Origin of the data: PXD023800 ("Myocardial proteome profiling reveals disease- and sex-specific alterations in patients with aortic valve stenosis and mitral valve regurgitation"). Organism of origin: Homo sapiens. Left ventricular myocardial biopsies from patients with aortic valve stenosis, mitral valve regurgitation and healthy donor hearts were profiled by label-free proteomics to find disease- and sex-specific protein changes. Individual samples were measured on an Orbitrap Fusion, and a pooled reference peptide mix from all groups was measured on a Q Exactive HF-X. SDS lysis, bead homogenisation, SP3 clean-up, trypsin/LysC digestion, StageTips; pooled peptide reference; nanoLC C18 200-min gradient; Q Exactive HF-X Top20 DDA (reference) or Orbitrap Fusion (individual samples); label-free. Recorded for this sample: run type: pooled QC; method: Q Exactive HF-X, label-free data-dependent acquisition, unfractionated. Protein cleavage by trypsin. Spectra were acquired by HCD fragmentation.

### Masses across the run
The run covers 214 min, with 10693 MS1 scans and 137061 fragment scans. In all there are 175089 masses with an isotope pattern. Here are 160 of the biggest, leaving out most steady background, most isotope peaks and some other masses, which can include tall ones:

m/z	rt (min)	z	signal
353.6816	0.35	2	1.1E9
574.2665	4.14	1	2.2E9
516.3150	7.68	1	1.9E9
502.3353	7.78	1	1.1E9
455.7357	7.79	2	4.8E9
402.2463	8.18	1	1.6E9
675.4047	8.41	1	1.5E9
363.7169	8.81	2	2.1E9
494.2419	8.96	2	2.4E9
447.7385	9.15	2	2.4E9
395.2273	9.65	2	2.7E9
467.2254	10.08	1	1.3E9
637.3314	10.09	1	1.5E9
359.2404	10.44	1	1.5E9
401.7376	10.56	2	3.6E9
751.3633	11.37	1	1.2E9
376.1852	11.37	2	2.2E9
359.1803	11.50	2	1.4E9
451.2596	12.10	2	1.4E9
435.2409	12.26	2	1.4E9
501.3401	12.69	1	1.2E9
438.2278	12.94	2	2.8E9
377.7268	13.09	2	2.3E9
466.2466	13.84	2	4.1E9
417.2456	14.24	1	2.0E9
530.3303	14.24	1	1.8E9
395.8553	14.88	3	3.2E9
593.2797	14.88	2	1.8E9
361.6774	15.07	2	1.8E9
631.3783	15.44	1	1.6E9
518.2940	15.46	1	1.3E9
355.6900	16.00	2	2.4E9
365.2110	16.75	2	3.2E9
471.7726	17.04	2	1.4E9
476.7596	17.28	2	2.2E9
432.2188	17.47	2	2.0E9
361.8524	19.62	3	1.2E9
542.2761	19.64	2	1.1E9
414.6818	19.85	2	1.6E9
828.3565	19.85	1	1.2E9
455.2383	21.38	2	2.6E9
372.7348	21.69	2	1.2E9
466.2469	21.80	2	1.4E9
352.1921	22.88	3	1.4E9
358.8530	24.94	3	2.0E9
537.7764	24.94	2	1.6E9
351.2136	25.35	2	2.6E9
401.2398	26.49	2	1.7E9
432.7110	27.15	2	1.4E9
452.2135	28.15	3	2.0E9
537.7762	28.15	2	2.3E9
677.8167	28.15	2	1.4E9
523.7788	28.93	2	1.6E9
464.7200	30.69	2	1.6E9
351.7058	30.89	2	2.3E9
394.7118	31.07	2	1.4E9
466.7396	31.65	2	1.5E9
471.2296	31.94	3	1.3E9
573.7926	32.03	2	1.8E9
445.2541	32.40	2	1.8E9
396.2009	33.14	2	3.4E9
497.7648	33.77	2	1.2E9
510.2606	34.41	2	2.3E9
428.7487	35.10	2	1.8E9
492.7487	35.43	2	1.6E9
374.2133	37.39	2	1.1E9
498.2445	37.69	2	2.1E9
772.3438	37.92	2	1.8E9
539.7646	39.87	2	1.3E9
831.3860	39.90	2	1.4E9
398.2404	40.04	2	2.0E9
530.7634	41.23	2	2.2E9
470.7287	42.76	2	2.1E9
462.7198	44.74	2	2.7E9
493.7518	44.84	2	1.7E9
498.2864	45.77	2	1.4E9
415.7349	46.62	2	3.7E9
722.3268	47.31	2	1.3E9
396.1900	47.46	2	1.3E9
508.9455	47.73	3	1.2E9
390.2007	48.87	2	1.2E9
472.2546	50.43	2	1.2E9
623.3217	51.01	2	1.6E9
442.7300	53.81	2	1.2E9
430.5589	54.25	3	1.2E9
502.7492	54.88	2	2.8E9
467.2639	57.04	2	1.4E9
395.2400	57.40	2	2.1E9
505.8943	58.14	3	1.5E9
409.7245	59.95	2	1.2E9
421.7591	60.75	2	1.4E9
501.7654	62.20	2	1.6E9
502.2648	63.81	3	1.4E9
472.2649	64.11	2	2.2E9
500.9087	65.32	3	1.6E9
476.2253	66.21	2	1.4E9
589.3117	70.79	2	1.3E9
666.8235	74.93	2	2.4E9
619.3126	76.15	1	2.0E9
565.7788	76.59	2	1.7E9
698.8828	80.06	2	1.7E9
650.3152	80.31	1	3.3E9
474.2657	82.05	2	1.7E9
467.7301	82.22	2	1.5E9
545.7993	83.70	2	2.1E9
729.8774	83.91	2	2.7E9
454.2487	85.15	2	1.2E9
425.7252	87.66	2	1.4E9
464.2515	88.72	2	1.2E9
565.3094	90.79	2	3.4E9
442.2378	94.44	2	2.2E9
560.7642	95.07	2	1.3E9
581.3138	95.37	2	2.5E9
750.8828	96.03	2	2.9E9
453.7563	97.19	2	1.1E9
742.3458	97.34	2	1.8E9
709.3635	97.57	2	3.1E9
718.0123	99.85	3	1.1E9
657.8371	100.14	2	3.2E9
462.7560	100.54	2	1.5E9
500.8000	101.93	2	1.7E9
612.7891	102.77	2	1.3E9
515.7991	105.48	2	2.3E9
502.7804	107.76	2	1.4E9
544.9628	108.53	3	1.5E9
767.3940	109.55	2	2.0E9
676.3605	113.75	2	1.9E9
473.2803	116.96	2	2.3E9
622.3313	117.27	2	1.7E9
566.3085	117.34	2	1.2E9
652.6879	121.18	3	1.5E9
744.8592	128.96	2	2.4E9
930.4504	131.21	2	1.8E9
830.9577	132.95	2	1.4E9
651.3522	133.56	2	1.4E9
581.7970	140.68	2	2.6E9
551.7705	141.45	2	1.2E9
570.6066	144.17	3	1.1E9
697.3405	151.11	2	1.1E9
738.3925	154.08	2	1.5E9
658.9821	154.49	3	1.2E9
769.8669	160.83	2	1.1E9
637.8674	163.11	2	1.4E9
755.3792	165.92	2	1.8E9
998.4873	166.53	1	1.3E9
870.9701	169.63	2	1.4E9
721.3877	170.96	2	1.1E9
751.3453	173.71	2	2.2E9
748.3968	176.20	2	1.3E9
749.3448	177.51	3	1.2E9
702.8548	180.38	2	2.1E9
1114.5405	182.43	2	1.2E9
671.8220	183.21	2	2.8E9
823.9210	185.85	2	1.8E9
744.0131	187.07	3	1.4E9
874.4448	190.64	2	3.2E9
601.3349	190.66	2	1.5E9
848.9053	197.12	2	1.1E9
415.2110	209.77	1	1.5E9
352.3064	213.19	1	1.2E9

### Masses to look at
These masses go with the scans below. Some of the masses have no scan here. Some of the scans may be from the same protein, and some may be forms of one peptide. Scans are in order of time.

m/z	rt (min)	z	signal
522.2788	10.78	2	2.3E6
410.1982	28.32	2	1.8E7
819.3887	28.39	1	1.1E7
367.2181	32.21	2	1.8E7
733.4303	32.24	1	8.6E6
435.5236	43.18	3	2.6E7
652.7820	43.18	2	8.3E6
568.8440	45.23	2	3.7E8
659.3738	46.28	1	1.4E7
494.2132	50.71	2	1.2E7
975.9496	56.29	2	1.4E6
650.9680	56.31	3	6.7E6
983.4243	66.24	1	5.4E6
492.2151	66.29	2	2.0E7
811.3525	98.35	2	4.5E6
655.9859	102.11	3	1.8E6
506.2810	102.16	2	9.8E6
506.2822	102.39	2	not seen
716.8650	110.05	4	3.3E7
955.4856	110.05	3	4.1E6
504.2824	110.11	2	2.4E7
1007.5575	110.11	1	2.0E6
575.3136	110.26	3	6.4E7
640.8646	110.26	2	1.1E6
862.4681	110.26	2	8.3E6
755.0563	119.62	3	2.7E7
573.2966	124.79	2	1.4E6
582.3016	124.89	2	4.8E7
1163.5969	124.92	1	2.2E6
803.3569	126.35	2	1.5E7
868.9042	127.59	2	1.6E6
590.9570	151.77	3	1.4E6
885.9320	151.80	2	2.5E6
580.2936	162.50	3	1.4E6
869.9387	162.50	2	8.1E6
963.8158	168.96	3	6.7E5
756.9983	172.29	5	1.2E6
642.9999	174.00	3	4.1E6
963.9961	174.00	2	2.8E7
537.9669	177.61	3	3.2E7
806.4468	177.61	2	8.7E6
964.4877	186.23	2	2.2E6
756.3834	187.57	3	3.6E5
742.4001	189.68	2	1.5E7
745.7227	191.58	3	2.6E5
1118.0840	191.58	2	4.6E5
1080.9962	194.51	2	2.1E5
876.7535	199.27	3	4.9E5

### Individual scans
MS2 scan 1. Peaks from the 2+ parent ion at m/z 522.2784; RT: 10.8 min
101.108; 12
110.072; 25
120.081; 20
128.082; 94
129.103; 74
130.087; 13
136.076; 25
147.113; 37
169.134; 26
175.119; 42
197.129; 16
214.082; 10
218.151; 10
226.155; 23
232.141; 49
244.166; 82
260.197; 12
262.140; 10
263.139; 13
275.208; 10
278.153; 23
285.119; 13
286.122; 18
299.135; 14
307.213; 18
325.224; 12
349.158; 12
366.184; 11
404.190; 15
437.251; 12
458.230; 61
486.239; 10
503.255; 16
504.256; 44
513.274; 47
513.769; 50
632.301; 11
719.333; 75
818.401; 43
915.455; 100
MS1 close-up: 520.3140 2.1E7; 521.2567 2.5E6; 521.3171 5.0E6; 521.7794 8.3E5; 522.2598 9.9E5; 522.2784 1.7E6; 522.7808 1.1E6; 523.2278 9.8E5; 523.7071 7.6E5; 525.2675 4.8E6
Fragment ions:
y1 +R	175.119
y2 +G	232.141
y4 +GD	404.190
y5 +V	503.255
y6 +E	632.301
y7 +S	719.333
y8 +V	818.401
y9 +P	915.455
y9++	458.230
b2 +KP	226.155
b3 +V	325.224
b3-H2O	307.213
a1	101.108
prec-H2O++	513.274
prec-NH3++	513.769
internal-PV-CO	169.134
internal-PV	197.129
Best match: KPVSEVGDGR
How sure: almost certain
Alternative assignments: none

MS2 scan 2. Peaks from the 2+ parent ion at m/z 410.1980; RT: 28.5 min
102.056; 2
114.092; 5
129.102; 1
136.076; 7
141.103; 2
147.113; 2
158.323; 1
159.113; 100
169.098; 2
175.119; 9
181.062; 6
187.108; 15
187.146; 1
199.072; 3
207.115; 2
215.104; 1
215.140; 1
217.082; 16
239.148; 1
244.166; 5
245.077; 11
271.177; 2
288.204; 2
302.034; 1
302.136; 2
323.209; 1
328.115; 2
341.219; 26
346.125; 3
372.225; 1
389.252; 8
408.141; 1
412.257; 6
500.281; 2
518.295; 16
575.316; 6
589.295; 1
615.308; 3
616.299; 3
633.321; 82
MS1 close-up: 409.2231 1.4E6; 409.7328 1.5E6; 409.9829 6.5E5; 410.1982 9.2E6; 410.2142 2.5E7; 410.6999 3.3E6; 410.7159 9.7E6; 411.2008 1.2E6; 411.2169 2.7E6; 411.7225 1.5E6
Fragment ions:
y1 +K	147.113
y2 +P	244.166
y3 +P	341.219
y4 +A	412.257
y5 +Y	575.316
b2 +DE	245.077
b3 +Y	408.141
y1-H2O	129.102
y3-H2O	323.209
a2	217.082
immonium E	102.056
immonium Y	136.076
Best match: DEYAPPK
How sure: almost certain
Alternative assignments: none

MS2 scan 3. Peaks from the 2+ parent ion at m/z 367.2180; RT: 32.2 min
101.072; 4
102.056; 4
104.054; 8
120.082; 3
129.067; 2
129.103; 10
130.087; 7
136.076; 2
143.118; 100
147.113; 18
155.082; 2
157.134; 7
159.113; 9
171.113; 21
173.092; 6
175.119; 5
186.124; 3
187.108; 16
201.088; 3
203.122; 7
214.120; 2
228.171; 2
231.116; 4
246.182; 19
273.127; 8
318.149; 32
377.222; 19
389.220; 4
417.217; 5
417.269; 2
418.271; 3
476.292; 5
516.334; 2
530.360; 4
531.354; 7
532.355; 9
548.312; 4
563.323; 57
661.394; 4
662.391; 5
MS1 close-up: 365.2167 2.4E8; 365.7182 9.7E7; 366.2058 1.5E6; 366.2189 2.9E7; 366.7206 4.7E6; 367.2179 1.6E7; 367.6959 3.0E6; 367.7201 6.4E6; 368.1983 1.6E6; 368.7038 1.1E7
Fragment ions:
y1 +K	147.113
y2 +V	246.182
y3 +M	377.222
y4 +V	476.292
y5 +S	563.323
y6 +V	662.391
b2 +AV	171.113
y1-H2O	129.103
y1-NH3	130.087
y2-H2O	228.171
a2	143.118
internal-VS-CO	159.113
internal-VS	187.108
internal-VM-CO	203.122
internal-VM	231.116
internal-SVM	318.149
internal-VSVM	417.217
immonium M	104.054
Best match: AVSVMVK
How sure: almost certain
Alternative assignments: none

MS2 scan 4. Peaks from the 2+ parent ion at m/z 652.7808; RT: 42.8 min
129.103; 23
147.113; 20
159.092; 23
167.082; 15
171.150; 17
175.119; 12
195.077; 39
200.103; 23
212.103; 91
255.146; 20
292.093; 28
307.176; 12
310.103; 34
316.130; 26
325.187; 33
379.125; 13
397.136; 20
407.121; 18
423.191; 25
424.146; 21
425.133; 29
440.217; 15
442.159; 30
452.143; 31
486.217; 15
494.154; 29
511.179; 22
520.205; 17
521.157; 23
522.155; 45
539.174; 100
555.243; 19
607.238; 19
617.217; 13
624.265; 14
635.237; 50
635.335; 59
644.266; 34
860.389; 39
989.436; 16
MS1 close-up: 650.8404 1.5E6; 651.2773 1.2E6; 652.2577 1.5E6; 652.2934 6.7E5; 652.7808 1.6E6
Fragment ions:
y1 +K	147.113
y8	860.389
y9 +E	989.436
b2 +WE	316.130
y1-H2O	129.103
y9-H2O++	486.217
prec-NH3++	644.266
immonium W	159.092
Best match: WEEPYHDGGSK
How sure: highly likely
Alternative assignments: none

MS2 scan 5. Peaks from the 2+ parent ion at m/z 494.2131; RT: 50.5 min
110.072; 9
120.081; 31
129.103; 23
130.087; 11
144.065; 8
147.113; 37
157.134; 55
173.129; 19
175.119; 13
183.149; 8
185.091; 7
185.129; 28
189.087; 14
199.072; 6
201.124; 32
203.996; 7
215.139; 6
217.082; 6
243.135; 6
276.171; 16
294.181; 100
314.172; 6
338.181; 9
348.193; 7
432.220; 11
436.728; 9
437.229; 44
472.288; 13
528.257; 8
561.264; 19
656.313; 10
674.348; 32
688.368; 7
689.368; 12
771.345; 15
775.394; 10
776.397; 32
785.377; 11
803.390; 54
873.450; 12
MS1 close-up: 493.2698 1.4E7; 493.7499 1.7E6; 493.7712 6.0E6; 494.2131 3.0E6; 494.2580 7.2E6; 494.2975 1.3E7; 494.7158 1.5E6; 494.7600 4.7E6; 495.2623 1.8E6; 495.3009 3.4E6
Fragment ions:
y1 +R	175.119
y2 +Y	338.181
y3 +W(+3.99)	528.257
y4 +Q	656.313
y5 +D	771.345
b2 +DT	217.082
b2-H2O	199.072
a2	189.087
Best match: DTDQW(+3.99)YR
How sure: about even
Alternative assignments: none

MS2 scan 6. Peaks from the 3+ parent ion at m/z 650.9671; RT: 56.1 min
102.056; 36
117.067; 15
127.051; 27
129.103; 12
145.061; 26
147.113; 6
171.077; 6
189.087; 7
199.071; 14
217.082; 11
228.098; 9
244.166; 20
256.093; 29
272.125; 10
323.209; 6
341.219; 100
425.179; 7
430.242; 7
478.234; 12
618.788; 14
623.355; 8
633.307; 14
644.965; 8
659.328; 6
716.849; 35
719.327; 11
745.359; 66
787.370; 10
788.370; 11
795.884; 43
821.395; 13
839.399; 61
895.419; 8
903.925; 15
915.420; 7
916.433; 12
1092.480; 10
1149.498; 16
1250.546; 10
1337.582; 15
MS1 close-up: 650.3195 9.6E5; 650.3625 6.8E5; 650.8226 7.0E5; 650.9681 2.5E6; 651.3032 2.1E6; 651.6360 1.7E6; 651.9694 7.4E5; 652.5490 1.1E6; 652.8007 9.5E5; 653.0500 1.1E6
Compared with scan 2, the neutral mass is about 1131.50 Da heavier. Shared peaks include scan 2's y1, y2 and y3.
Fragment ions:
y1 +K	147.113
y2 +P	244.166
y3 +P	341.219
y10++	618.788
y12++ +PV	716.849
y13++ +G	745.359
y14++ +T	795.884
y15++ +S	839.399
y16++ +E	903.925
b2 +GS	145.061
y1-H2O	129.103
y3-H2O	323.209
y14-NH3++	787.370
b2-H2O	127.051
b3-H2O	256.093
a2	117.067
prec-H2O+++	644.965
internal-ST-H2O	171.077
internal-ST	189.087
internal-SE-H2O	199.071
internal-SE	217.082
immonium E	102.056
Best match: GSESTGPVTC(+57.02)RDEYAPPK
How sure: almost certain
Alternative assignments: none

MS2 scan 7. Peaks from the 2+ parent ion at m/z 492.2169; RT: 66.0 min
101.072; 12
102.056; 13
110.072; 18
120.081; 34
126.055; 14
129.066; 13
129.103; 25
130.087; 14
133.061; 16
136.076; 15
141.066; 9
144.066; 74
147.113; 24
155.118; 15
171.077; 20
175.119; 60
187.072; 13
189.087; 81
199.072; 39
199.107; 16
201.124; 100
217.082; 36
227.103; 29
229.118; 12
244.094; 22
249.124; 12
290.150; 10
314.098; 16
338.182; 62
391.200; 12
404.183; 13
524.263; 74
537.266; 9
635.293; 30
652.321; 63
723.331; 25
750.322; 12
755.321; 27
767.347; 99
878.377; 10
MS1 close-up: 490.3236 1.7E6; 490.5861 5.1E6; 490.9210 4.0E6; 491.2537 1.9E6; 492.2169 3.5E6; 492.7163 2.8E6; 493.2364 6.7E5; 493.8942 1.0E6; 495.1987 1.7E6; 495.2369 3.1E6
Fragment ions:
y1 +R	175.119
y2 +Y	338.182
y3 +W	524.263
y4 +Q	652.321
y5 +D	767.347
b2 +DT	217.082
y4-NH3	635.293
y5-NH3	750.322
b2-H2O	199.072
b3-H2O	314.098
a2	189.087
internal-DQ	244.094
immonium Q	101.072
immonium Y	136.076
Best match: DTDQWYR
How sure: almost certain
Alternative assignments: none

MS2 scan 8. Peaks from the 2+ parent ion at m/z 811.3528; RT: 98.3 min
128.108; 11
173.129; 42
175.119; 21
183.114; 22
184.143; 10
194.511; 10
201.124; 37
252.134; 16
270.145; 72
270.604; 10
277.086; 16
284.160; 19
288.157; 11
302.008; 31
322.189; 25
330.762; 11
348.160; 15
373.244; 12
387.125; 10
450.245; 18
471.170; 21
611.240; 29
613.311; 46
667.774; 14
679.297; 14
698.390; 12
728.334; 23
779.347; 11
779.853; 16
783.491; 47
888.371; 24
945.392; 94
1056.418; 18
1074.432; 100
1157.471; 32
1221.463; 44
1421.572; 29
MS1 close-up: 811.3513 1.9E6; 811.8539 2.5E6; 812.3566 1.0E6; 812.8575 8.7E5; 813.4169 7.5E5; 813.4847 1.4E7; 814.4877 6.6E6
Fragment ions:
y1 +R	175.119
y2 +F	322.189
y3 +Q	450.245
y4 +Y	613.311
y5 +D	728.334
y6 +C(+57.02)	888.371
y7 +G	945.392
y8 +E	1074.432
y9 +M(+15.99)	1221.463
y9++	611.240
y10++ +L	667.774
y11 +S	1421.572
b2 +VT	201.124
b3 +S	288.157
y8-H2O	1056.418
y9-CH4SO	1157.471
b2-H2O	183.114
b3-H2O	270.145
a2	173.129
internal-M(+15.99)E	277.086
internal-SLM(+15.99)	348.160
Best match: VTSLM(+15.99)EGC(+57.02)DYQFR
How sure: almost certain
Alternative assignments: none

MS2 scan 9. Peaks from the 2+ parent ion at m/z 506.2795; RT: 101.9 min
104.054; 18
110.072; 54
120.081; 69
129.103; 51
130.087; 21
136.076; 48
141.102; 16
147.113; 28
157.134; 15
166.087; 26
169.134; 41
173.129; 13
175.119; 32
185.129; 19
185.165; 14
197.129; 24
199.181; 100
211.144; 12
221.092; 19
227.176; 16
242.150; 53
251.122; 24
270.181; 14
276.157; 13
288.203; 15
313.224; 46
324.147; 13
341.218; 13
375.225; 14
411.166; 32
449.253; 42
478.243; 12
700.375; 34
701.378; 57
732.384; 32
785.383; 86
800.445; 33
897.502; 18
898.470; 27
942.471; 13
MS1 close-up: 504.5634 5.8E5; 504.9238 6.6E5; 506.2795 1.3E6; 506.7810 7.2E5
Fragment ions:
y1 +K	147.113
y2 +E	276.157
y3 +V	375.225
y6 +GYW(+3.99)	785.383
y7 +I	898.470
b2 +II	227.176
y1-H2O	129.103
y1-NH3	130.087
a2	199.181
internal-GYW(+3.99)	411.166
immonium Y	136.076
Best match: IIGYW(+3.99)VEK
How sure: highly likely
Alternative assignments: none

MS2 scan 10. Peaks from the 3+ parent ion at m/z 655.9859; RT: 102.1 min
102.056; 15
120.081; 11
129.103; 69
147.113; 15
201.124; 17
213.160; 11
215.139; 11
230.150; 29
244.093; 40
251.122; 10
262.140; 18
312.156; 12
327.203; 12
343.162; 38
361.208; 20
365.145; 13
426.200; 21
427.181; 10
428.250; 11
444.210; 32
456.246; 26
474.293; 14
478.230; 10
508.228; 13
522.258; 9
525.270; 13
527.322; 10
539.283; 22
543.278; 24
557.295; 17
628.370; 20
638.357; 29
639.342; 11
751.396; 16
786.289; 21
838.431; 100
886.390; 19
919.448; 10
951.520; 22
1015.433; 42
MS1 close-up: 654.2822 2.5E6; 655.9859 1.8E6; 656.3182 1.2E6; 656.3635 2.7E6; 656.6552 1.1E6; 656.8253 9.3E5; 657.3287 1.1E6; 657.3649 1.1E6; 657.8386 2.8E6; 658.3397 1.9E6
Fragment ions:
y1 +K	147.113
y2 +D	262.140
y3 +V	361.208
y4 +L	474.293
y6 +NY	751.396
y7 +S	838.431
y8 +I	951.520
b2 +TK	230.150
b3 +P	327.203
b4 +E	456.246
b5 +S	543.278
b9	886.390
b10 +E	1015.433
y1-H2O	129.103
b5-H2O	525.270
a4	428.250
internal-IS	201.124
internal-LV	213.160
internal-NE	244.093
internal-SNY	365.145
internal-NEIS	444.210
internal-ISNY	478.230
immonium E	102.056
Best match: TKPESDGGNEISNYLVDK
How sure: almost certain
Alternative assignments: none

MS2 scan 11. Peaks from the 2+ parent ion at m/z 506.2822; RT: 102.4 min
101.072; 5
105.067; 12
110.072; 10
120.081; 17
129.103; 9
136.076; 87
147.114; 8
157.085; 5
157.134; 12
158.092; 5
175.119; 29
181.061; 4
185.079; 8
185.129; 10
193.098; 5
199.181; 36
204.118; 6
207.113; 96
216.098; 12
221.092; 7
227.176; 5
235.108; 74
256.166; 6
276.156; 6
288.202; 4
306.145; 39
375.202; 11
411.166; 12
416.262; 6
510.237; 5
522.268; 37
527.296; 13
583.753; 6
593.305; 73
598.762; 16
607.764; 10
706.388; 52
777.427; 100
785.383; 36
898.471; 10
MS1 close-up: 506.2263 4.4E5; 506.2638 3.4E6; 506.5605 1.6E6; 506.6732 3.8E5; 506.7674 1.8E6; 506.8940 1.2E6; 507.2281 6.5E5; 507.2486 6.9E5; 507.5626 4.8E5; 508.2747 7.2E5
Fragment ions:
y1 +K	147.114
y2 +E	276.156
y6	785.383
y7 +I	898.471
b2 +II	227.176
y1-H2O	129.103
a2	199.181
internal-GYW(+3.99)	411.166
internal-GYW(+3.99)V	510.237
immonium Y	136.076
Best match: IIGYW(+3.99)VEK
How sure: about even
Alternative assignments: none

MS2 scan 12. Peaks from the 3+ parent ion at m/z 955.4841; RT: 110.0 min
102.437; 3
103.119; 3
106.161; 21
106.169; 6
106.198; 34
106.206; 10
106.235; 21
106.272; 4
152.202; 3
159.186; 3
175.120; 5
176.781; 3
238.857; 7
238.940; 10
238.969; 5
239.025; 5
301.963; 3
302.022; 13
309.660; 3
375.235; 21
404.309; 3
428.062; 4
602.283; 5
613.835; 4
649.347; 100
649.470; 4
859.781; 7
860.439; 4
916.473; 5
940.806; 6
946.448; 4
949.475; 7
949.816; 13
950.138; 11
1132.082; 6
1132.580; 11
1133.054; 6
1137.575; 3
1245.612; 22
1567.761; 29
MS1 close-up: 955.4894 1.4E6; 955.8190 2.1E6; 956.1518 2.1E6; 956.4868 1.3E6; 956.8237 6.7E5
Fragment ions:
y1 +R	175.120
y3 +VT	375.235
y8	916.473
y11++ +PGR	613.835
y12++ +A	649.347
y21++	1132.082
y24+++ +ASR	859.781
b6	602.283
b15	1567.761
b22++	1137.575
b24++ +TD	1245.612
prec-H2O+++	949.475
prec-NH3+++	949.816
y21++ isotope	1132.580
Best match: ASEASRPIMAQNPVDAPGRPEVTDVTR
How sure: highly likely
Alternative assignments: none

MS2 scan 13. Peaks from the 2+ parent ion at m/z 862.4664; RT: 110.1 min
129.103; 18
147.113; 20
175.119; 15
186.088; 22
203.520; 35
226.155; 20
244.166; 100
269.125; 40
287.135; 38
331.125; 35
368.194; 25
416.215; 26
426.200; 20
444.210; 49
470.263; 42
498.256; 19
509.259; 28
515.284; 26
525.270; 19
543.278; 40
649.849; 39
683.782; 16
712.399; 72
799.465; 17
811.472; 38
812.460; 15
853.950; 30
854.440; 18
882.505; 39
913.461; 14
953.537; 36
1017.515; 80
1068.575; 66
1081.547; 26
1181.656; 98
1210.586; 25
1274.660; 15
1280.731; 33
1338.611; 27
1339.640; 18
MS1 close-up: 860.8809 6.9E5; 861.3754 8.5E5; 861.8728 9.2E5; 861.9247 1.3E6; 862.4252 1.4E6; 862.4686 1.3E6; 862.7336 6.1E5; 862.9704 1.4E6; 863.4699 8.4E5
Fragment ions:
y1 +K	147.113
y2 +P	244.166
y4 +PE	470.263
y7 +GGK	712.399
y8 +V	811.472
y9 +A	882.505
y10 +A	953.537
y11 +D	1068.575
y12 +L	1181.656
y13 +V	1280.731
b4	331.125
b5 +L	444.210
b6 +V	543.278
b10	913.461
y1-H2O	129.103
y2-H2O	226.155
b5-H2O	426.200
b6-H2O	525.270
a5	416.215
a6	515.284
prec-NH3++	853.950
Best match: AGSDLVLDAAVGGKPEPK
How sure: almost certain
Alternative assignments: none

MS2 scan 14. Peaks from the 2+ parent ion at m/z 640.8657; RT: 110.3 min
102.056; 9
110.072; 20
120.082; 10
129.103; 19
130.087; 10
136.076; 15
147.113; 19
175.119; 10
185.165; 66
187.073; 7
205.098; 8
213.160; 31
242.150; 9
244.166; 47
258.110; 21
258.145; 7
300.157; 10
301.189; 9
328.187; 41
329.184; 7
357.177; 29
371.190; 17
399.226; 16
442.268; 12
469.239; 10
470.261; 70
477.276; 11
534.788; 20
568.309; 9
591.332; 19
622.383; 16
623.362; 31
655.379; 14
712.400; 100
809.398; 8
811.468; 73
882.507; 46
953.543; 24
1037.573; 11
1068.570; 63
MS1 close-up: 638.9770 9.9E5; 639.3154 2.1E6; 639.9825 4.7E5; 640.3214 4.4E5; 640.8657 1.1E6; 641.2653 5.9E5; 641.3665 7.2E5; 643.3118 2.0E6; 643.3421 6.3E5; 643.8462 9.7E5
Relative to scan 13, the neutral mass is about 443.20 Da lighter. The two peak together, so the shorter may have broken off the longer in the ion source. Recurring here: that scan's y1, y2, y7, y9, y10 and y11. Moved by the same mass: scan 13's b10 to 470.261 (b5 here).
Fragment ions:
y1 +K	147.113
y2 +P	244.166
y6	655.379
y7 +G	712.400
y9 +AV	882.507
y10 +A	953.543
y10++	477.276
y11 +D	1068.570
y11++	534.788
y12++ +L	591.332
b2 +VL	213.160
b3 +D	328.187
b4 +A	399.226
b5 +A	470.261
b9	811.468
b11 +PE	1037.573
y1-H2O	129.103
y1-NH3	130.087
a2	185.165
a5	442.268
internal-DA	187.073
internal-AAV	242.150
internal-DAA	258.110
internal-LDA	300.157
internal-DAAV	357.177
immonium E	102.056
Best match: VLDAAVGGKPEPK
How sure: almost certain
Alternative assignments: none

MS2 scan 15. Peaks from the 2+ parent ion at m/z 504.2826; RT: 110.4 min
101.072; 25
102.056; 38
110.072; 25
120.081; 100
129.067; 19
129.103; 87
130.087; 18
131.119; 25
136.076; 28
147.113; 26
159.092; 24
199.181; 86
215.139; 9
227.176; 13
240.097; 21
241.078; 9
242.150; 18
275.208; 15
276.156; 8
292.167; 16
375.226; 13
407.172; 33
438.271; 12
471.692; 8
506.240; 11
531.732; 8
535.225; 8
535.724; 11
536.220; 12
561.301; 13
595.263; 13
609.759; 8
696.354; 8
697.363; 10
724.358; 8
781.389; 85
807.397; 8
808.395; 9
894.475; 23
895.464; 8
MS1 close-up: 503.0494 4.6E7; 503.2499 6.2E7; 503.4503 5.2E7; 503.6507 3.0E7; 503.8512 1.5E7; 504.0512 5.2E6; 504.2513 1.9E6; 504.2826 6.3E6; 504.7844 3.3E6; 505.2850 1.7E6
Compared with scan 9, the neutral mass is about 3.99 Da lighter. Shared peaks include scan 9's b2, y1, y2 and y3. Shifted by that mass: scan 9's y6 to 781.389, y7 to 894.475.
Fragment ions:
y1 +K	147.113
y2 +E	276.156
y3 +V	375.226
y4 +W	561.301
y6 +GY	781.389
y7 +I	894.475
b2 +II	227.176
y1-H2O	129.103
y1-NH3	130.087
a2	199.181
internal-GYW	407.172
internal-GYWV	506.240
immonium E	102.056
immonium Y	136.076
immonium W	159.092
Best match: IIGYWVEK
How sure: almost certain
Alternative assignments: none

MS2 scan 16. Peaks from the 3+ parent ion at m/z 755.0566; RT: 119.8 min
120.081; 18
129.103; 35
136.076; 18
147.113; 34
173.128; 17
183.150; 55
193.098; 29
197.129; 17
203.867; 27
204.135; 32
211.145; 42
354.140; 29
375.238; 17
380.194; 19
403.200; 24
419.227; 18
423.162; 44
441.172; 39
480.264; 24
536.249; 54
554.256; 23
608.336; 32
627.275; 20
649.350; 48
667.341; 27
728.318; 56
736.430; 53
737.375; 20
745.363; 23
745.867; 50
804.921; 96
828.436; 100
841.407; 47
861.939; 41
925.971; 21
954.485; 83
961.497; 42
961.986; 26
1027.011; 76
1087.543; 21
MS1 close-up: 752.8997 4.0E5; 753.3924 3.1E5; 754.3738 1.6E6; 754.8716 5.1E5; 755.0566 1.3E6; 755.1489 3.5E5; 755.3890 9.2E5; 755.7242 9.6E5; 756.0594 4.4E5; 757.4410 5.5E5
Fragment ions:
y3 +VTR	375.238
y12++	649.350
y15++ +PVD	804.921
y16++ +N	861.939
y17++ +Q	925.971
y18++ +A	961.497
y19++ +M	1027.011
b2 +PI	211.145
a2	183.150
Best match: PIMAQNPVDAPGRPEVTDVTR
How sure: highly likely
Alternative assignments: none

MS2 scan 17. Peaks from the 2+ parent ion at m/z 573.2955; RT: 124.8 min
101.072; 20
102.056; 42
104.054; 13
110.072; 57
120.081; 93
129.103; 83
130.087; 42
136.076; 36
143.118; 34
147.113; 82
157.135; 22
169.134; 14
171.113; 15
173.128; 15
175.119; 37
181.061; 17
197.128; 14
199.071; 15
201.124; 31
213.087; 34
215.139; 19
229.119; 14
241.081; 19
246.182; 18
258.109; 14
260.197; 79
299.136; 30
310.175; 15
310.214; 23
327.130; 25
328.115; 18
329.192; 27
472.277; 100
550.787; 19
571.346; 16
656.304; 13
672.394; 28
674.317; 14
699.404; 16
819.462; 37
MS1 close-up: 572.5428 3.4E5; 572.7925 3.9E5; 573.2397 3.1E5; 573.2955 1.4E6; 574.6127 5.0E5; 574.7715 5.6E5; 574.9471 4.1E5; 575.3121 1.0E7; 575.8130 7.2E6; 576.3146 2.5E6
Fragment ions:
y1 +K	147.113
y2 +L	260.197
y4 +PD	472.277
y5 +V	571.346
y6 +T	672.394
y7 +F	819.462
b3 +NT(-18.01)E	327.130
b6 +FTV	674.317
y1-H2O	129.103
y1-NH3	130.087
b2-NH3	181.061
b6-H2O	656.304
a3	299.136
internal-VP-CO	169.134
internal-TV-CO	173.128
internal-VP	197.128
internal-TV	201.124
internal-T(-18.01)E	213.087
internal-DL	229.119
immonium E	102.056
immonium F	120.081
Best match: NT(-18.01)EFTVPDLK
How sure: about even
Alternative assignments: NTE(-18.01)FTVPDLK, less likely
Same sequence; the site is what is uncertain.

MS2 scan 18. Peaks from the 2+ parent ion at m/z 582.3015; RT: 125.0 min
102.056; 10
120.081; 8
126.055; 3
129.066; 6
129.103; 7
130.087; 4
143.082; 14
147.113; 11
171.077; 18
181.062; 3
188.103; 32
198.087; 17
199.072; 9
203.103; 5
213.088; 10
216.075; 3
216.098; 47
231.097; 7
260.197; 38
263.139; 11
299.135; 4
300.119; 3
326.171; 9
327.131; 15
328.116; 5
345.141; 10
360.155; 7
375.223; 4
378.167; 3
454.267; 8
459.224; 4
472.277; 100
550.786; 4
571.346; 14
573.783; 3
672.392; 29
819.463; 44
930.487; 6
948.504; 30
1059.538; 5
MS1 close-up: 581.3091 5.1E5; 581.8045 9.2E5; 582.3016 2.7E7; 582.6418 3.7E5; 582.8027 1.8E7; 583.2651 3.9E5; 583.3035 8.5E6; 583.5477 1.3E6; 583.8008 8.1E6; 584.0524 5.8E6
Fragment ions:
y1 +K	147.113
y2 +L	260.197
y3 +D	375.223
y4 +P	472.277
y5 +V	571.346
y6 +T	672.392
y7 +F	819.463
y8 +E	948.504
b2 +NT	216.098
b3 +E	345.141
y1-H2O	129.103
y1-NH3	130.087
y4-H2O	454.267
y8-H2O	930.487
b2-H2O	198.087
b2-NH3	199.072
b3-H2O	327.131
b3-NH3	328.116
a2	188.103
prec-NH3++	573.783
internal-TE-CO	203.103
internal-PD	213.088
internal-TE	231.097
internal-PDL	326.171
internal-TEF-H2O	360.155
internal-TEF	378.167
immonium E	102.056
immonium F	120.081
Best match: NTEFTVPDLK
How sure: almost certain
Alternative assignments: none

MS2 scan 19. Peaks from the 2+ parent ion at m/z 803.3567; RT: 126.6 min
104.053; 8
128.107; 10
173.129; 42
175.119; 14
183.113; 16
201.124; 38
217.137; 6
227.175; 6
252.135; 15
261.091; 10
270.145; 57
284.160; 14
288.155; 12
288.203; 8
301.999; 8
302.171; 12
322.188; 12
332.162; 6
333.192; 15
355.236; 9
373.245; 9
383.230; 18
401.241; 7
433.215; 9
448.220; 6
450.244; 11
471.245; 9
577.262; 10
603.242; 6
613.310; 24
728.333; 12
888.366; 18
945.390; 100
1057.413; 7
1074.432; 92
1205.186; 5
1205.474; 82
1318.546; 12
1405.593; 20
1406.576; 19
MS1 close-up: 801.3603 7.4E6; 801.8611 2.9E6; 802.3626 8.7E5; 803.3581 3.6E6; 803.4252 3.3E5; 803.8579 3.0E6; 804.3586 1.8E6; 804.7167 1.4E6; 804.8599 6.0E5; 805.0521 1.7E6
Against scan 8, the neutral mass is about 15.99 Da lighter. The peaks in common include scan 8's y1, y2, y3, y4, y5, y6, y7 and y8. Shifted by that mass, divided by the ion's charge: scan 8's y9 to 1205.474, y9++ to 603.242, y11 to 1405.593.
Fragment ions:
y1 +R	175.119
y2 +F	322.188
y3 +Q	450.244
y4 +Y	613.310
y5 +D	728.333
y6 +C(+57.02)	888.366
y7 +G	945.390
y8 +E	1074.432
y9 +M	1205.474
y9++	603.242
y10 +L	1318.546
y11 +S	1405.593
b2 +VT	201.124
b3 +S	288.155
b4 +L	401.241
y3-NH3	433.215
y8-NH3	1057.413
b2-H2O	183.113
b3-H2O	270.145
b4-H2O	383.230
a2	173.129
a4	373.245
internal-ME	261.091
internal-TSL-H2O	284.160
internal-TSL	302.171
internal-SLM	332.162
immonium M	104.053
Best match: VTSLMEGC(+57.02)DYQFR
How sure: almost certain
Alternative assignments: none

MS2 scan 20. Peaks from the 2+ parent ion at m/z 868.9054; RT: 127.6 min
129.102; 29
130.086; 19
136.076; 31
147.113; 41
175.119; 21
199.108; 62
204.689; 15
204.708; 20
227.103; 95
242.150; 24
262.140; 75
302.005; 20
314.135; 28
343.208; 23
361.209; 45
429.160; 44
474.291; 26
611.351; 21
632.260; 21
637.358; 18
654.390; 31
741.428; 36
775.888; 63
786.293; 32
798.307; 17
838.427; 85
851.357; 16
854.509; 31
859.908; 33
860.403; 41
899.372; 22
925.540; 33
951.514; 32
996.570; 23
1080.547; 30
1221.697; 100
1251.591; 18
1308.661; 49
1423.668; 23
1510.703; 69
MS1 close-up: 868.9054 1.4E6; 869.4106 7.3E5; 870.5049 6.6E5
Against scan 10, the neutral mass is about 229.14 Da lighter. The peaks in common include scan 10's y1, y2, y3, y4, y7 and y8. Moved by the same mass: scan 10's b4 to 227.103 (b2 here), b5 to 314.135 (b3 here), b10 to 786.293 (b8 here).
Fragment ions:
y1 +K	147.113
y2 +D	262.140
y3 +V	361.209
y4 +L	474.291
y5 +Y	637.358
y7 +SN	838.427
y8 +I	951.514
y9 +E	1080.547
y12 +GGN	1308.661
y13 +D	1423.668
y14 +S	1510.703
b2 +PE	227.103
b3 +S	314.135
b4 +D	429.160
b8	786.293
b9 +I	899.372
y1-H2O	129.102
y1-NH3	130.086
a2	199.108
prec-H2O++	859.908
prec-NH3++	860.403
immonium Y	136.076
Best match: PESDGGNEISNYLVDK
How sure: almost certain
Alternative assignments: none

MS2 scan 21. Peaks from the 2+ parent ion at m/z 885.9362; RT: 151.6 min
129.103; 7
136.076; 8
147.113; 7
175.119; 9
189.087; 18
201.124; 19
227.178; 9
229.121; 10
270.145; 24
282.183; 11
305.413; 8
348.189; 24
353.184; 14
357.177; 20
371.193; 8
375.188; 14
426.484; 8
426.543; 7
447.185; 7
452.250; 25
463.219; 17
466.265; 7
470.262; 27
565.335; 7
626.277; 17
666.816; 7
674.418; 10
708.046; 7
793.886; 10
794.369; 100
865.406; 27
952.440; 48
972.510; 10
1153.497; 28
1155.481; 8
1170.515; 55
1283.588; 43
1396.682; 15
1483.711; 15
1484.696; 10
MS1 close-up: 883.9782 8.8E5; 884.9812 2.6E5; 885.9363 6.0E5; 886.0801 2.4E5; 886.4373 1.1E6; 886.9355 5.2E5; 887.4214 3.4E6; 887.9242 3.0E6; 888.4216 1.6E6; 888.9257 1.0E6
Fragment ions:
y1 +K	147.113
y4 +GGS	348.189
y5 +D	463.219
y6 +Y	626.277
y8 +PA	794.369
y9 +A	865.406
y10 +S	952.440
y11 +W(+31.99)	1170.515
y12 +I	1283.588
y13 +L	1396.682
y14 +S	1483.711
b2 +ST	189.087
b4 +VS	375.188
y1-H2O	129.103
b3-H2O	270.145
b4-H2O	357.177
b5-H2O	470.262
internal-TV	201.124
internal-LI	227.178
internal-PAYD	447.185
immonium Y	136.076
Best match: STVSLIW(+31.99)SAPAYDGGSK
How sure: highly likely
Alternative assignments: none

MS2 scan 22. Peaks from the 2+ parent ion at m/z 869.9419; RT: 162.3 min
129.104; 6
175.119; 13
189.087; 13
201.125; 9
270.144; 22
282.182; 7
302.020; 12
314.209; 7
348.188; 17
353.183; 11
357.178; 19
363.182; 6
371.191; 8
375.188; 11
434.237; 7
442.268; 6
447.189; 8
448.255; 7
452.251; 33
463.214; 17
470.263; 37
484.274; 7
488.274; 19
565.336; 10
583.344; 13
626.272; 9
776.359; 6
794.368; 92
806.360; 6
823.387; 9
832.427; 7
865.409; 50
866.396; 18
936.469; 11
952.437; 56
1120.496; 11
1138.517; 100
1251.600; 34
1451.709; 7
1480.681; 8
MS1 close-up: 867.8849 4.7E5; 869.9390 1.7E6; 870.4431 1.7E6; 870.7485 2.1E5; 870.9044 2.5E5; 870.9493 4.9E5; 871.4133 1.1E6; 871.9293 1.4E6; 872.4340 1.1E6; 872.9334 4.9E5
Compared with scan 21, the neutral mass is about 31.99 Da lighter. Recurring here: scan 21's b2, b4, y4, y5, y6, y8, y9 and y10. Moved by the same mass: that scan's y11 to 1138.517, y12 to 1251.600, y14 to 1451.709.
Fragment ions:
y4	348.188
y5 +D	463.214
y6 +Y	626.272
y8 +PA	794.368
y9 +A	865.409
y10 +S	952.437
y11 +W	1138.517
y12 +I	1251.600
y14 +SL	1451.709
b2 +ST	189.087
b4 +VS	375.188
b5 +L	488.274
y1-H2O	129.104
y8-H2O	776.359
y11-H2O	1120.496
b3-H2O	270.144
b4-H2O	357.178
b5-H2O	470.263
b6-H2O	583.344
internal-TV	201.125
internal-SLI	314.209
internal-PAYD	447.189
Best match: STVSLIWSAPAYDGGSK
How sure: highly likely
Alternative assignments: none

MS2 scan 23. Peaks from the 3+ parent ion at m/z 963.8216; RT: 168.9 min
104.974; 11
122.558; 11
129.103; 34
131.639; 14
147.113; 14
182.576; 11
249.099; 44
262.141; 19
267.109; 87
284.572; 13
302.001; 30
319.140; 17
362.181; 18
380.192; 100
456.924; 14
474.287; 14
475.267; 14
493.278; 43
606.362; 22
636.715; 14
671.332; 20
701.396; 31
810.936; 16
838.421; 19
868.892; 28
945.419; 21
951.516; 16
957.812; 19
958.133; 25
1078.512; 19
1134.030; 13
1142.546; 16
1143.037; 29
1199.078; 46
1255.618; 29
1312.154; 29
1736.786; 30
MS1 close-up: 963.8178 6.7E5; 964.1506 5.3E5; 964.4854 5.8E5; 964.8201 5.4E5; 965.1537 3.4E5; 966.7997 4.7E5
Fragment ions:
y1 +K	147.113
y2 +D	262.141
y4 +LV	474.287
y7 +SNY	838.421
y8 +I	951.516
y16	1736.786
y16++	868.892
y19++ +W(+3.99)TK	1078.512
y20++ +Q	1142.546
y21++ +I	1199.078
y22++ +I	1255.618
y23++ +I	1312.154
b2 +EH	267.109
b3 +I	380.192
b4 +I	493.278
b5 +I	606.362
y1-H2O	129.103
y20-NH3++	1134.030
b2-H2O	249.099
b3-H2O	362.181
b4-H2O	475.267
prec-H2O+++	957.812
prec-NH3+++	958.133
internal-QW(+3.99)	319.140
y20++ isotope	1143.037
Best match: EHIIIQW(+3.99)TKPESDGGNEISNYLVDK
How sure: about even
Alternative assignments: none

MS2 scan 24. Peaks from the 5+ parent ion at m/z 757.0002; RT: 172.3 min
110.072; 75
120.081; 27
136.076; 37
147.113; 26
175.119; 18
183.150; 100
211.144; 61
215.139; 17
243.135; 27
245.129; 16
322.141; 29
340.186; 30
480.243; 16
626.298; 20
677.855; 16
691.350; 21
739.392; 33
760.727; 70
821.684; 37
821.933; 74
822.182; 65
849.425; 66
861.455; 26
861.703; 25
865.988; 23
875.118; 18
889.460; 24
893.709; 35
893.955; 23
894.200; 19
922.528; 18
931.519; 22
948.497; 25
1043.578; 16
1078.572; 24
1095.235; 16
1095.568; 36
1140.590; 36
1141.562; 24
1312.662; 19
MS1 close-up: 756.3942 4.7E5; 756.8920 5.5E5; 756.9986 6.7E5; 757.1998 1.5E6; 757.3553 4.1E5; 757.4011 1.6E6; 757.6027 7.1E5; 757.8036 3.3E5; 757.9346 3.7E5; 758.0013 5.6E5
Fragment ions:
y1 +R	175.119
y6	691.350
y8 +SA	849.425
y9 +V	948.497
y21++	1140.590
y21+++	760.727
y24+++ +PFV	875.118
y30+++	1095.235
b2 +PL	211.144
b3 +E	340.186
y4-NH3++	245.129
b5-H2O	480.243
a2	183.150
internal-LE-CO	215.139
internal-LE	243.135
immonium H	110.072
immonium F	120.081
immonium Y	136.076
y30+++ isotope	1095.568
Best match: PLESAPIIAEHPFVPPSAPTRPEVYHVSANAMSIR
How sure: highly likely
Alternative assignments: none

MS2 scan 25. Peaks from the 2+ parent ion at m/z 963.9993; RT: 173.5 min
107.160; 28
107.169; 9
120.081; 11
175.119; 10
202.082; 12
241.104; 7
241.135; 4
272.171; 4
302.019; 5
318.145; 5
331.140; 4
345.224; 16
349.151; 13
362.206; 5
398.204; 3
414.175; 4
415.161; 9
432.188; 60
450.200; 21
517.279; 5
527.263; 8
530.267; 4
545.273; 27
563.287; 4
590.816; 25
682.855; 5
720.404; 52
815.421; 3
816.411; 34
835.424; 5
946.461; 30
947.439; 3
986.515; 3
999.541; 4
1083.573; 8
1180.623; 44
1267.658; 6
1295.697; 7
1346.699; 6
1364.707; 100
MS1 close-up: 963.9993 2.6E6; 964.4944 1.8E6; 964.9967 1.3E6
Fragment ions:
y4	362.206
y8	816.411
y10 +GI	986.515
y11 +P	1083.573
y12 +P	1180.623
y12++	590.816
y13 +S	1267.658
y14 +P	1364.707
y14++	682.855
b2 +NS	202.082
b3 +F	349.151
b4 +T	450.200
b5 +I	563.287
y14-H2O	1346.699
b3-H2O	331.140
b4-H2O	432.188
b5-H2O	545.273
immonium F	120.081
Best match: NSFTIPSPPGIPEEVGTGK
How sure: almost certain
Alternative assignments: none

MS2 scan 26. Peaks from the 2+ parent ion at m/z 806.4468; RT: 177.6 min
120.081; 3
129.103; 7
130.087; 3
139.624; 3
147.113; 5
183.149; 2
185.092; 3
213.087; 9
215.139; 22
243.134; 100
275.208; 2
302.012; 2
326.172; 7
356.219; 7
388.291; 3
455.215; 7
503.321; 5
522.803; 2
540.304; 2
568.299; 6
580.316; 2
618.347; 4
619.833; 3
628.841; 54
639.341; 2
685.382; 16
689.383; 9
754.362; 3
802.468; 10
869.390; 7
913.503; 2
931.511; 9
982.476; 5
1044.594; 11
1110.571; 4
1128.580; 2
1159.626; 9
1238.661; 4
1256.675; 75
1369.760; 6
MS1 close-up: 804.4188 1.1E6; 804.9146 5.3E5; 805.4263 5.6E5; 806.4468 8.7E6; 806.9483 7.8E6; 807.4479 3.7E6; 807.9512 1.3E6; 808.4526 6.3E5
Fragment ions:
y1 +K	147.113
y2 +K	275.208
y3 +L	388.291
y4 +D	503.321
y5 +D	618.347
y6 +A	689.383
y7 +L	802.468
y8 +E	931.511
y9 +L	1044.594
y9++	522.803
y10 +D	1159.626
y10++	580.316
y11 +P	1256.675
y11++	628.841
y12 +I	1369.760
y12++	685.382
b2 +IE	243.134
b3 +I	356.219
b5 +PD	568.299
y1-H2O	129.103
y1-NH3	130.087
y8-H2O	913.503
y11-H2O	1238.661
y11-H2O++	619.833
a2	215.139
a5	540.304
internal-PD-CO	185.092
internal-PD	213.087
internal-IPD	326.172
internal-EIPD	455.215
Best match: IEIPDLELADDLKK
How sure: almost certain
Alternative assignments: none

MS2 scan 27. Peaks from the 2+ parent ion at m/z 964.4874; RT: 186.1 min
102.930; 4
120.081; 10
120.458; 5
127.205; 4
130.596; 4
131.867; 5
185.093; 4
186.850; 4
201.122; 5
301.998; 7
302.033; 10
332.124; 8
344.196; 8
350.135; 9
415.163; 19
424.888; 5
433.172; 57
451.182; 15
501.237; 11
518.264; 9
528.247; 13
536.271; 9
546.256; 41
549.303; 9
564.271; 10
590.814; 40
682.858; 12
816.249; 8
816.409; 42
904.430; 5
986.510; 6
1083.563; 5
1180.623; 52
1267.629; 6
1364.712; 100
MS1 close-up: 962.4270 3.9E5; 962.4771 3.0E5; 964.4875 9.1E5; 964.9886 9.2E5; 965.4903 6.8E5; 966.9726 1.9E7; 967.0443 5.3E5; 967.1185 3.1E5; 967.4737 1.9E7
Against scan 25, this peptide measures about 0.98 Da heavier. Shared peaks include scan 25's y8, y10, y11, y12, y12++, y14 and y14++. Moved by the same mass: scan 25's b3 to 350.135, b4 to 451.182, b5 to 564.271.
Fragment ions:
y8	816.409
y10 +GI	986.510
y11 +P	1083.563
y12 +P	1180.623
y12++	590.814
y14 +PS	1364.712
y14++	682.858
b3 +N(+0.98)SF	350.135
b4 +T	451.182
b5 +I	564.271
y4-H2O	344.196
b3-H2O	332.124
b4-H2O	433.172
b5-H2O	546.256
a5	536.271
internal-PS	185.093
internal-PSPPGI	549.303
immonium F	120.081
Best match: N(+0.98)SFTIPSPPGIPEEVGTGK
How sure: highly likely
Alternative assignments: none

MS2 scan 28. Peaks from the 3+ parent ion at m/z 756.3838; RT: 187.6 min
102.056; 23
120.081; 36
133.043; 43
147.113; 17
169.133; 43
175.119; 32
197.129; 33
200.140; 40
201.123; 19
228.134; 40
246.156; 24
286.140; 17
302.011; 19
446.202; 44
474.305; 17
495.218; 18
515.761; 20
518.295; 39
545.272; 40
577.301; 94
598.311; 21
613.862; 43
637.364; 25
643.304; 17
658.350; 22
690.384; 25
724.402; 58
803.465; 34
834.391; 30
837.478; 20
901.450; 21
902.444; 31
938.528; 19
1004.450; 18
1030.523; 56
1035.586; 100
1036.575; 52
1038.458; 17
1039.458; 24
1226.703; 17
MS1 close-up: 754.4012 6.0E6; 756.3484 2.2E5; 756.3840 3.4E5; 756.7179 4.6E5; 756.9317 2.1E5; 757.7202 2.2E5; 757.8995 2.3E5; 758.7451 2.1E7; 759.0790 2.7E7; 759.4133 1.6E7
Fragment ions:
y1 +R	175.119
y4 +VVT	474.305
y5 +Y	637.364
y6 +S	724.402
y7 +L	837.478
y8 +T	938.528
y9 +P	1035.586
y9++	518.295
y10++ +C(+57.02)	598.311
b2 +LN	228.134
b3 +W(+31.99)	446.202
b4 +V	545.272
b5 +I	658.350
a2	200.140
internal-VEG	286.140
immonium E	102.056
immonium C(cam)	133.043
Best match: LNW(+31.99)VIVEGEC(+57.02)PTLSYVVTR
How sure: highly likely
Alternative assignments: none

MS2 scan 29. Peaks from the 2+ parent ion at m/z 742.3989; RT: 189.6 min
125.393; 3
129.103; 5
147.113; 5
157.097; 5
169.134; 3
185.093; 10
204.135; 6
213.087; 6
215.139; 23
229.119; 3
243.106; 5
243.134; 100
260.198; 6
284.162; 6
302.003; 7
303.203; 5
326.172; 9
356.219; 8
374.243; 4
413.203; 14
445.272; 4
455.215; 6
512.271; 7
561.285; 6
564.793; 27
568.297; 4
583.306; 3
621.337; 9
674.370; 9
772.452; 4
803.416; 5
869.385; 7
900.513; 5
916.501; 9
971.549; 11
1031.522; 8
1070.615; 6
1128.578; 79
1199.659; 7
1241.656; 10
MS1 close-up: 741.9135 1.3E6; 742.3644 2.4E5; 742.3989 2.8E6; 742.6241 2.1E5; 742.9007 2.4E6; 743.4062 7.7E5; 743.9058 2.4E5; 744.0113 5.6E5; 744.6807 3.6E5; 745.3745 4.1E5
Relative to scan 26, this peptide measures about 128.10 Da lighter. Shared peaks include scan 26's b2, b3, b5 and y1. Moved by the same mass: scan 26's y3 to 260.198 (y2 here), y6 to 561.285 (y5 here), y7 to 674.370 (y6 here), y8 to 803.416 (y7 here), y9 to 916.501 (y8 here).
Fragment ions:
y1 +K	147.113
y2 +L	260.198
y5 +ADD	561.285
y6 +L	674.370
y7 +E	803.416
y8 +L	916.501
y9 +D	1031.522
y10 +P	1128.578
y10++	564.793
y11 +I	1241.656
y11++	621.337
b2 +IE	243.134
b3 +I	356.219
b5 +PD	568.297
y1-H2O	129.103
a2	215.139
internal-PD	213.087
internal-DL	229.119
internal-IPD	326.172
internal-EIPD	455.215
Best match: IEIPDLELADDLK
How sure: almost certain
Alternative assignments: none
Apparently also in the isolation window: SPVEVAQDVLAAVGK/2 at m/z 741.91, with b2 185.093, y2 204.135, b3 284.162, y3 303.203, y4 374.243, b4 413.203, b5 512.271, b6 583.306, y8 772.452, y9 900.513, y10 971.549, y11 1070.615, y12 1199.659

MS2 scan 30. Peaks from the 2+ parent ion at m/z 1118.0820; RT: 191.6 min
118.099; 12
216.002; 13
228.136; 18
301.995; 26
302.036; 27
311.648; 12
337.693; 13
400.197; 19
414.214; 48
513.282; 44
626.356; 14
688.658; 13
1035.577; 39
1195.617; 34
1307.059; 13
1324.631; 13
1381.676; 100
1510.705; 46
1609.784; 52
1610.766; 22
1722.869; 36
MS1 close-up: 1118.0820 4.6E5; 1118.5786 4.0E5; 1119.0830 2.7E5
Against scan 28, this peptide measures about 31.98 Da lighter. Shared peaks include scan 28's b2 and y9. Moved by the same mass: that scan's b3 to 414.214, b4 to 513.282, b5 to 626.356.
Fragment ions:
y9	1035.577
y10 +C(+57.02)	1195.617
y11 +E	1324.631
y12 +G	1381.676
y13 +E	1510.705
y14 +V	1609.784
y15 +I	1722.869
b2 +LN	228.136
b3 +W	414.214
b4 +V	513.282
b5 +I	626.356
internal-NWV	400.197
Best match: LNWVIVEGEC(+57.02)PTLSYVVTR
How sure: almost certain
Alternative assignments: none

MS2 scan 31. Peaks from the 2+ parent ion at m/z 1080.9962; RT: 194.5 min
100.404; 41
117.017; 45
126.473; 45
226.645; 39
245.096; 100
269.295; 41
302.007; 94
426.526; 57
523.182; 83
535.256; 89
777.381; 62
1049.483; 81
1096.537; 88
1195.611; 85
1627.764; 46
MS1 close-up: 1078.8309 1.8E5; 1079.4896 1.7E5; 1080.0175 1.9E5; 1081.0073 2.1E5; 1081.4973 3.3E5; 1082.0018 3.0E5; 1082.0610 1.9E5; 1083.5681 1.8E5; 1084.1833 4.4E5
Fragment ions:
y4	535.256
y6 +LE	777.381
y9 +GYV	1096.537
y10 +V	1195.611
b2 +PM(+15.99)	245.096
b4 +YD	523.182
Best match: PM(+15.99)YDGGTDIVGYVLEMQEK
How sure: more likely than not
Alternative assignments: P(+15.99)MYDGGTDIVGYVLEMQEK, less likely
Same sequence; the site is what is uncertain.

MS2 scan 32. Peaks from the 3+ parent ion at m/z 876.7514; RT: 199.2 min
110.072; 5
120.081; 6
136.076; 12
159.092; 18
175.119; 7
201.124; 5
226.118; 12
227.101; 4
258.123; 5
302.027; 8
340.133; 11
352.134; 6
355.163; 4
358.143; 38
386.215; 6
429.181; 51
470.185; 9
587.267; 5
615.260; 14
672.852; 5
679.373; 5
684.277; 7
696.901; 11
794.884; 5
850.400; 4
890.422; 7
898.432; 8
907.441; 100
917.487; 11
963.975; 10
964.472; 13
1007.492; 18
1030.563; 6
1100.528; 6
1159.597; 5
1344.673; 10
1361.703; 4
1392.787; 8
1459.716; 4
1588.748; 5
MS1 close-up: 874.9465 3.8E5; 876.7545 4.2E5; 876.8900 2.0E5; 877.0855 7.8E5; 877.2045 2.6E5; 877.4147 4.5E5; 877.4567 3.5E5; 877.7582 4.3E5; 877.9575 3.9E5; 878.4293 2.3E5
Fragment ions:
y1 +R	175.119
y5	679.373
y7 +TH	917.487
y8 +I	1030.563
y9 +E	1159.597
y12 +GGA	1344.673
y12++	672.852
y13 +D	1459.716
y14 +E	1588.748
y14++	794.884
y16++ +PQ	907.441
y17++ +L	963.975
y18++ +S	1007.492
y19++ +W	1100.528
b3 +C(+39.99)TL	358.143
b4 +A	429.181
b5 +W	615.260
y15-NH3++	850.400
y16-H2O++	898.432
b3-H2O	340.133
b6-H2O	684.277
a5	587.267
internal-SL	201.124
internal-PQ	226.118
internal-AW	258.123
internal-PQE	355.163
internal-PQED	470.185
immonium H	110.072
immonium Y	136.076
immonium W	159.092
y17++ isotope	964.472
Best match: C(+39.99)TLAWSLPQEDGGAEITHYIVER
How sure: more likely than not
Alternative assignments: none

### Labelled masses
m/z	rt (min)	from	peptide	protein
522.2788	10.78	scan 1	KPVSEVGDGR	TTN
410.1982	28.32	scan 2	DEYAPPK	TTN
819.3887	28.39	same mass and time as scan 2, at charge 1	DEYAPPK	TTN
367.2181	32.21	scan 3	AVSVMVK	TTN
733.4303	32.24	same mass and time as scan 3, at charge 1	AVSVMVK	TTN
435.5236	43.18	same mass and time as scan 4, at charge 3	WEEPYHDGGSK	TTN
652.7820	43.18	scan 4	WEEPYHDGGSK	TTN
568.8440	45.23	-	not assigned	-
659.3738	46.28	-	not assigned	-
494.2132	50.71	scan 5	DTDQW(+3.99)YR (only a guess)	TTN, if the peptide is right
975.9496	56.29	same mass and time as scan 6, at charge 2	GSESTGPVTC(+57.02)RDEYAPPK	TTN
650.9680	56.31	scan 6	GSESTGPVTC(+57.02)RDEYAPPK	TTN
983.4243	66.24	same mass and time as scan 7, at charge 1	DTDQWYR	TTN
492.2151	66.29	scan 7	DTDQWYR	TTN
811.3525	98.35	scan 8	VTSLM(+15.99)EGC(+57.02)DYQFR	TTN
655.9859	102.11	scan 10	TKPESDGGNEISNYLVDK	TTN
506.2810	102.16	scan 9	IIGYW(+3.99)VEK	TTN
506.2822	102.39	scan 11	IIGYW(+3.99)VEK (only a guess)	TTN, if the peptide is right
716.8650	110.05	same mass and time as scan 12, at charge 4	ASEASRPIMAQNPVDAPGRPEVTDVTR	TTN
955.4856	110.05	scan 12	ASEASRPIMAQNPVDAPGRPEVTDVTR	TTN
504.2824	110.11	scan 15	IIGYWVEK	TTN
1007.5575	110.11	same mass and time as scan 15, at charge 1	IIGYWVEK	TTN
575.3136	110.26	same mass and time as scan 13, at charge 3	AGSDLVLDAAVGGKPEPK	TTN
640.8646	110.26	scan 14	VLDAAVGGKPEPK	TTN
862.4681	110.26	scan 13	AGSDLVLDAAVGGKPEPK	TTN
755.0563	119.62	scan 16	PIMAQNPVDAPGRPEVTDVTR	TTN
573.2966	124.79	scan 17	NT(-18.01)EFTVPDLK (site uncertain)	TTN
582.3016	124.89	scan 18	NTEFTVPDLK	TTN
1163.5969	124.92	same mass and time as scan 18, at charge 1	NTEFTVPDLK	TTN
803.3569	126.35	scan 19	VTSLMEGC(+57.02)DYQFR	TTN
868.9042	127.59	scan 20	PESDGGNEISNYLVDK	TTN
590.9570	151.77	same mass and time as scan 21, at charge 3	STVSLIW(+31.99)SAPAYDGGSK	TTN
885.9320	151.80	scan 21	STVSLIW(+31.99)SAPAYDGGSK	TTN
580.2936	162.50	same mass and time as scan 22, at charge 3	STVSLIWSAPAYDGGSK	TTN
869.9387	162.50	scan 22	STVSLIWSAPAYDGGSK	TTN
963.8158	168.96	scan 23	EHIIIQW(+3.99)TKPESDGGNEISNYLVDK (only a guess)	TTN, if the peptide is right
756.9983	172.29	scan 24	PLESAPIIAEHPFVPPSAPTRPEVYHVSANAMSIR	TTN
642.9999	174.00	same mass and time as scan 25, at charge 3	NSFTIPSPPGIPEEVGTGK	TTN
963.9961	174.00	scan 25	NSFTIPSPPGIPEEVGTGK	TTN
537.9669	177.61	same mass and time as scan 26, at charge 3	IEIPDLELADDLKK	TTN
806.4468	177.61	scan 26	IEIPDLELADDLKK	TTN
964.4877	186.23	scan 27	N(+0.98)SFTIPSPPGIPEEVGTGK	TTN
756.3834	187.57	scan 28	LNW(+31.99)VIVEGEC(+57.02)PTLSYVVTR	TTN
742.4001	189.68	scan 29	IEIPDLELADDLK	TTN
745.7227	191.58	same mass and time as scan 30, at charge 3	LNWVIVEGEC(+57.02)PTLSYVVTR	TTN
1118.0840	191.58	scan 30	LNWVIVEGEC(+57.02)PTLSYVVTR	TTN
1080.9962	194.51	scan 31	PM(+15.99)YDGGTDIVGYVLEMQEK (site uncertain)	TTN
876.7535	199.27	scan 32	C(+39.99)TLAWSLPQEDGGAEITHYIVER (uncertain)	TTN, if the peptide is right

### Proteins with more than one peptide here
- Scans 1, 2, 3, 4, 6, 7, 8, 9, 10, 12, 13, 14, 15, 16, 17, 18, 19, 20, 21, 22, 24, 25, 26, 27, 28, 29, 30 and 31: 22 peptides of Titin (TTN, Q8WZ42). These scans cover residues 29753-29806, 29853-29896, 29905-29914, 29955-29972, 29988-30005, 30057-30063, 30112-30130, 30162-30180, 30188-30205, 30229-30241, 30292-30317, 30326-30335 and 30368-30381 of its 34350 residues. Scans 5, 11, 23 and 32 may belong here too.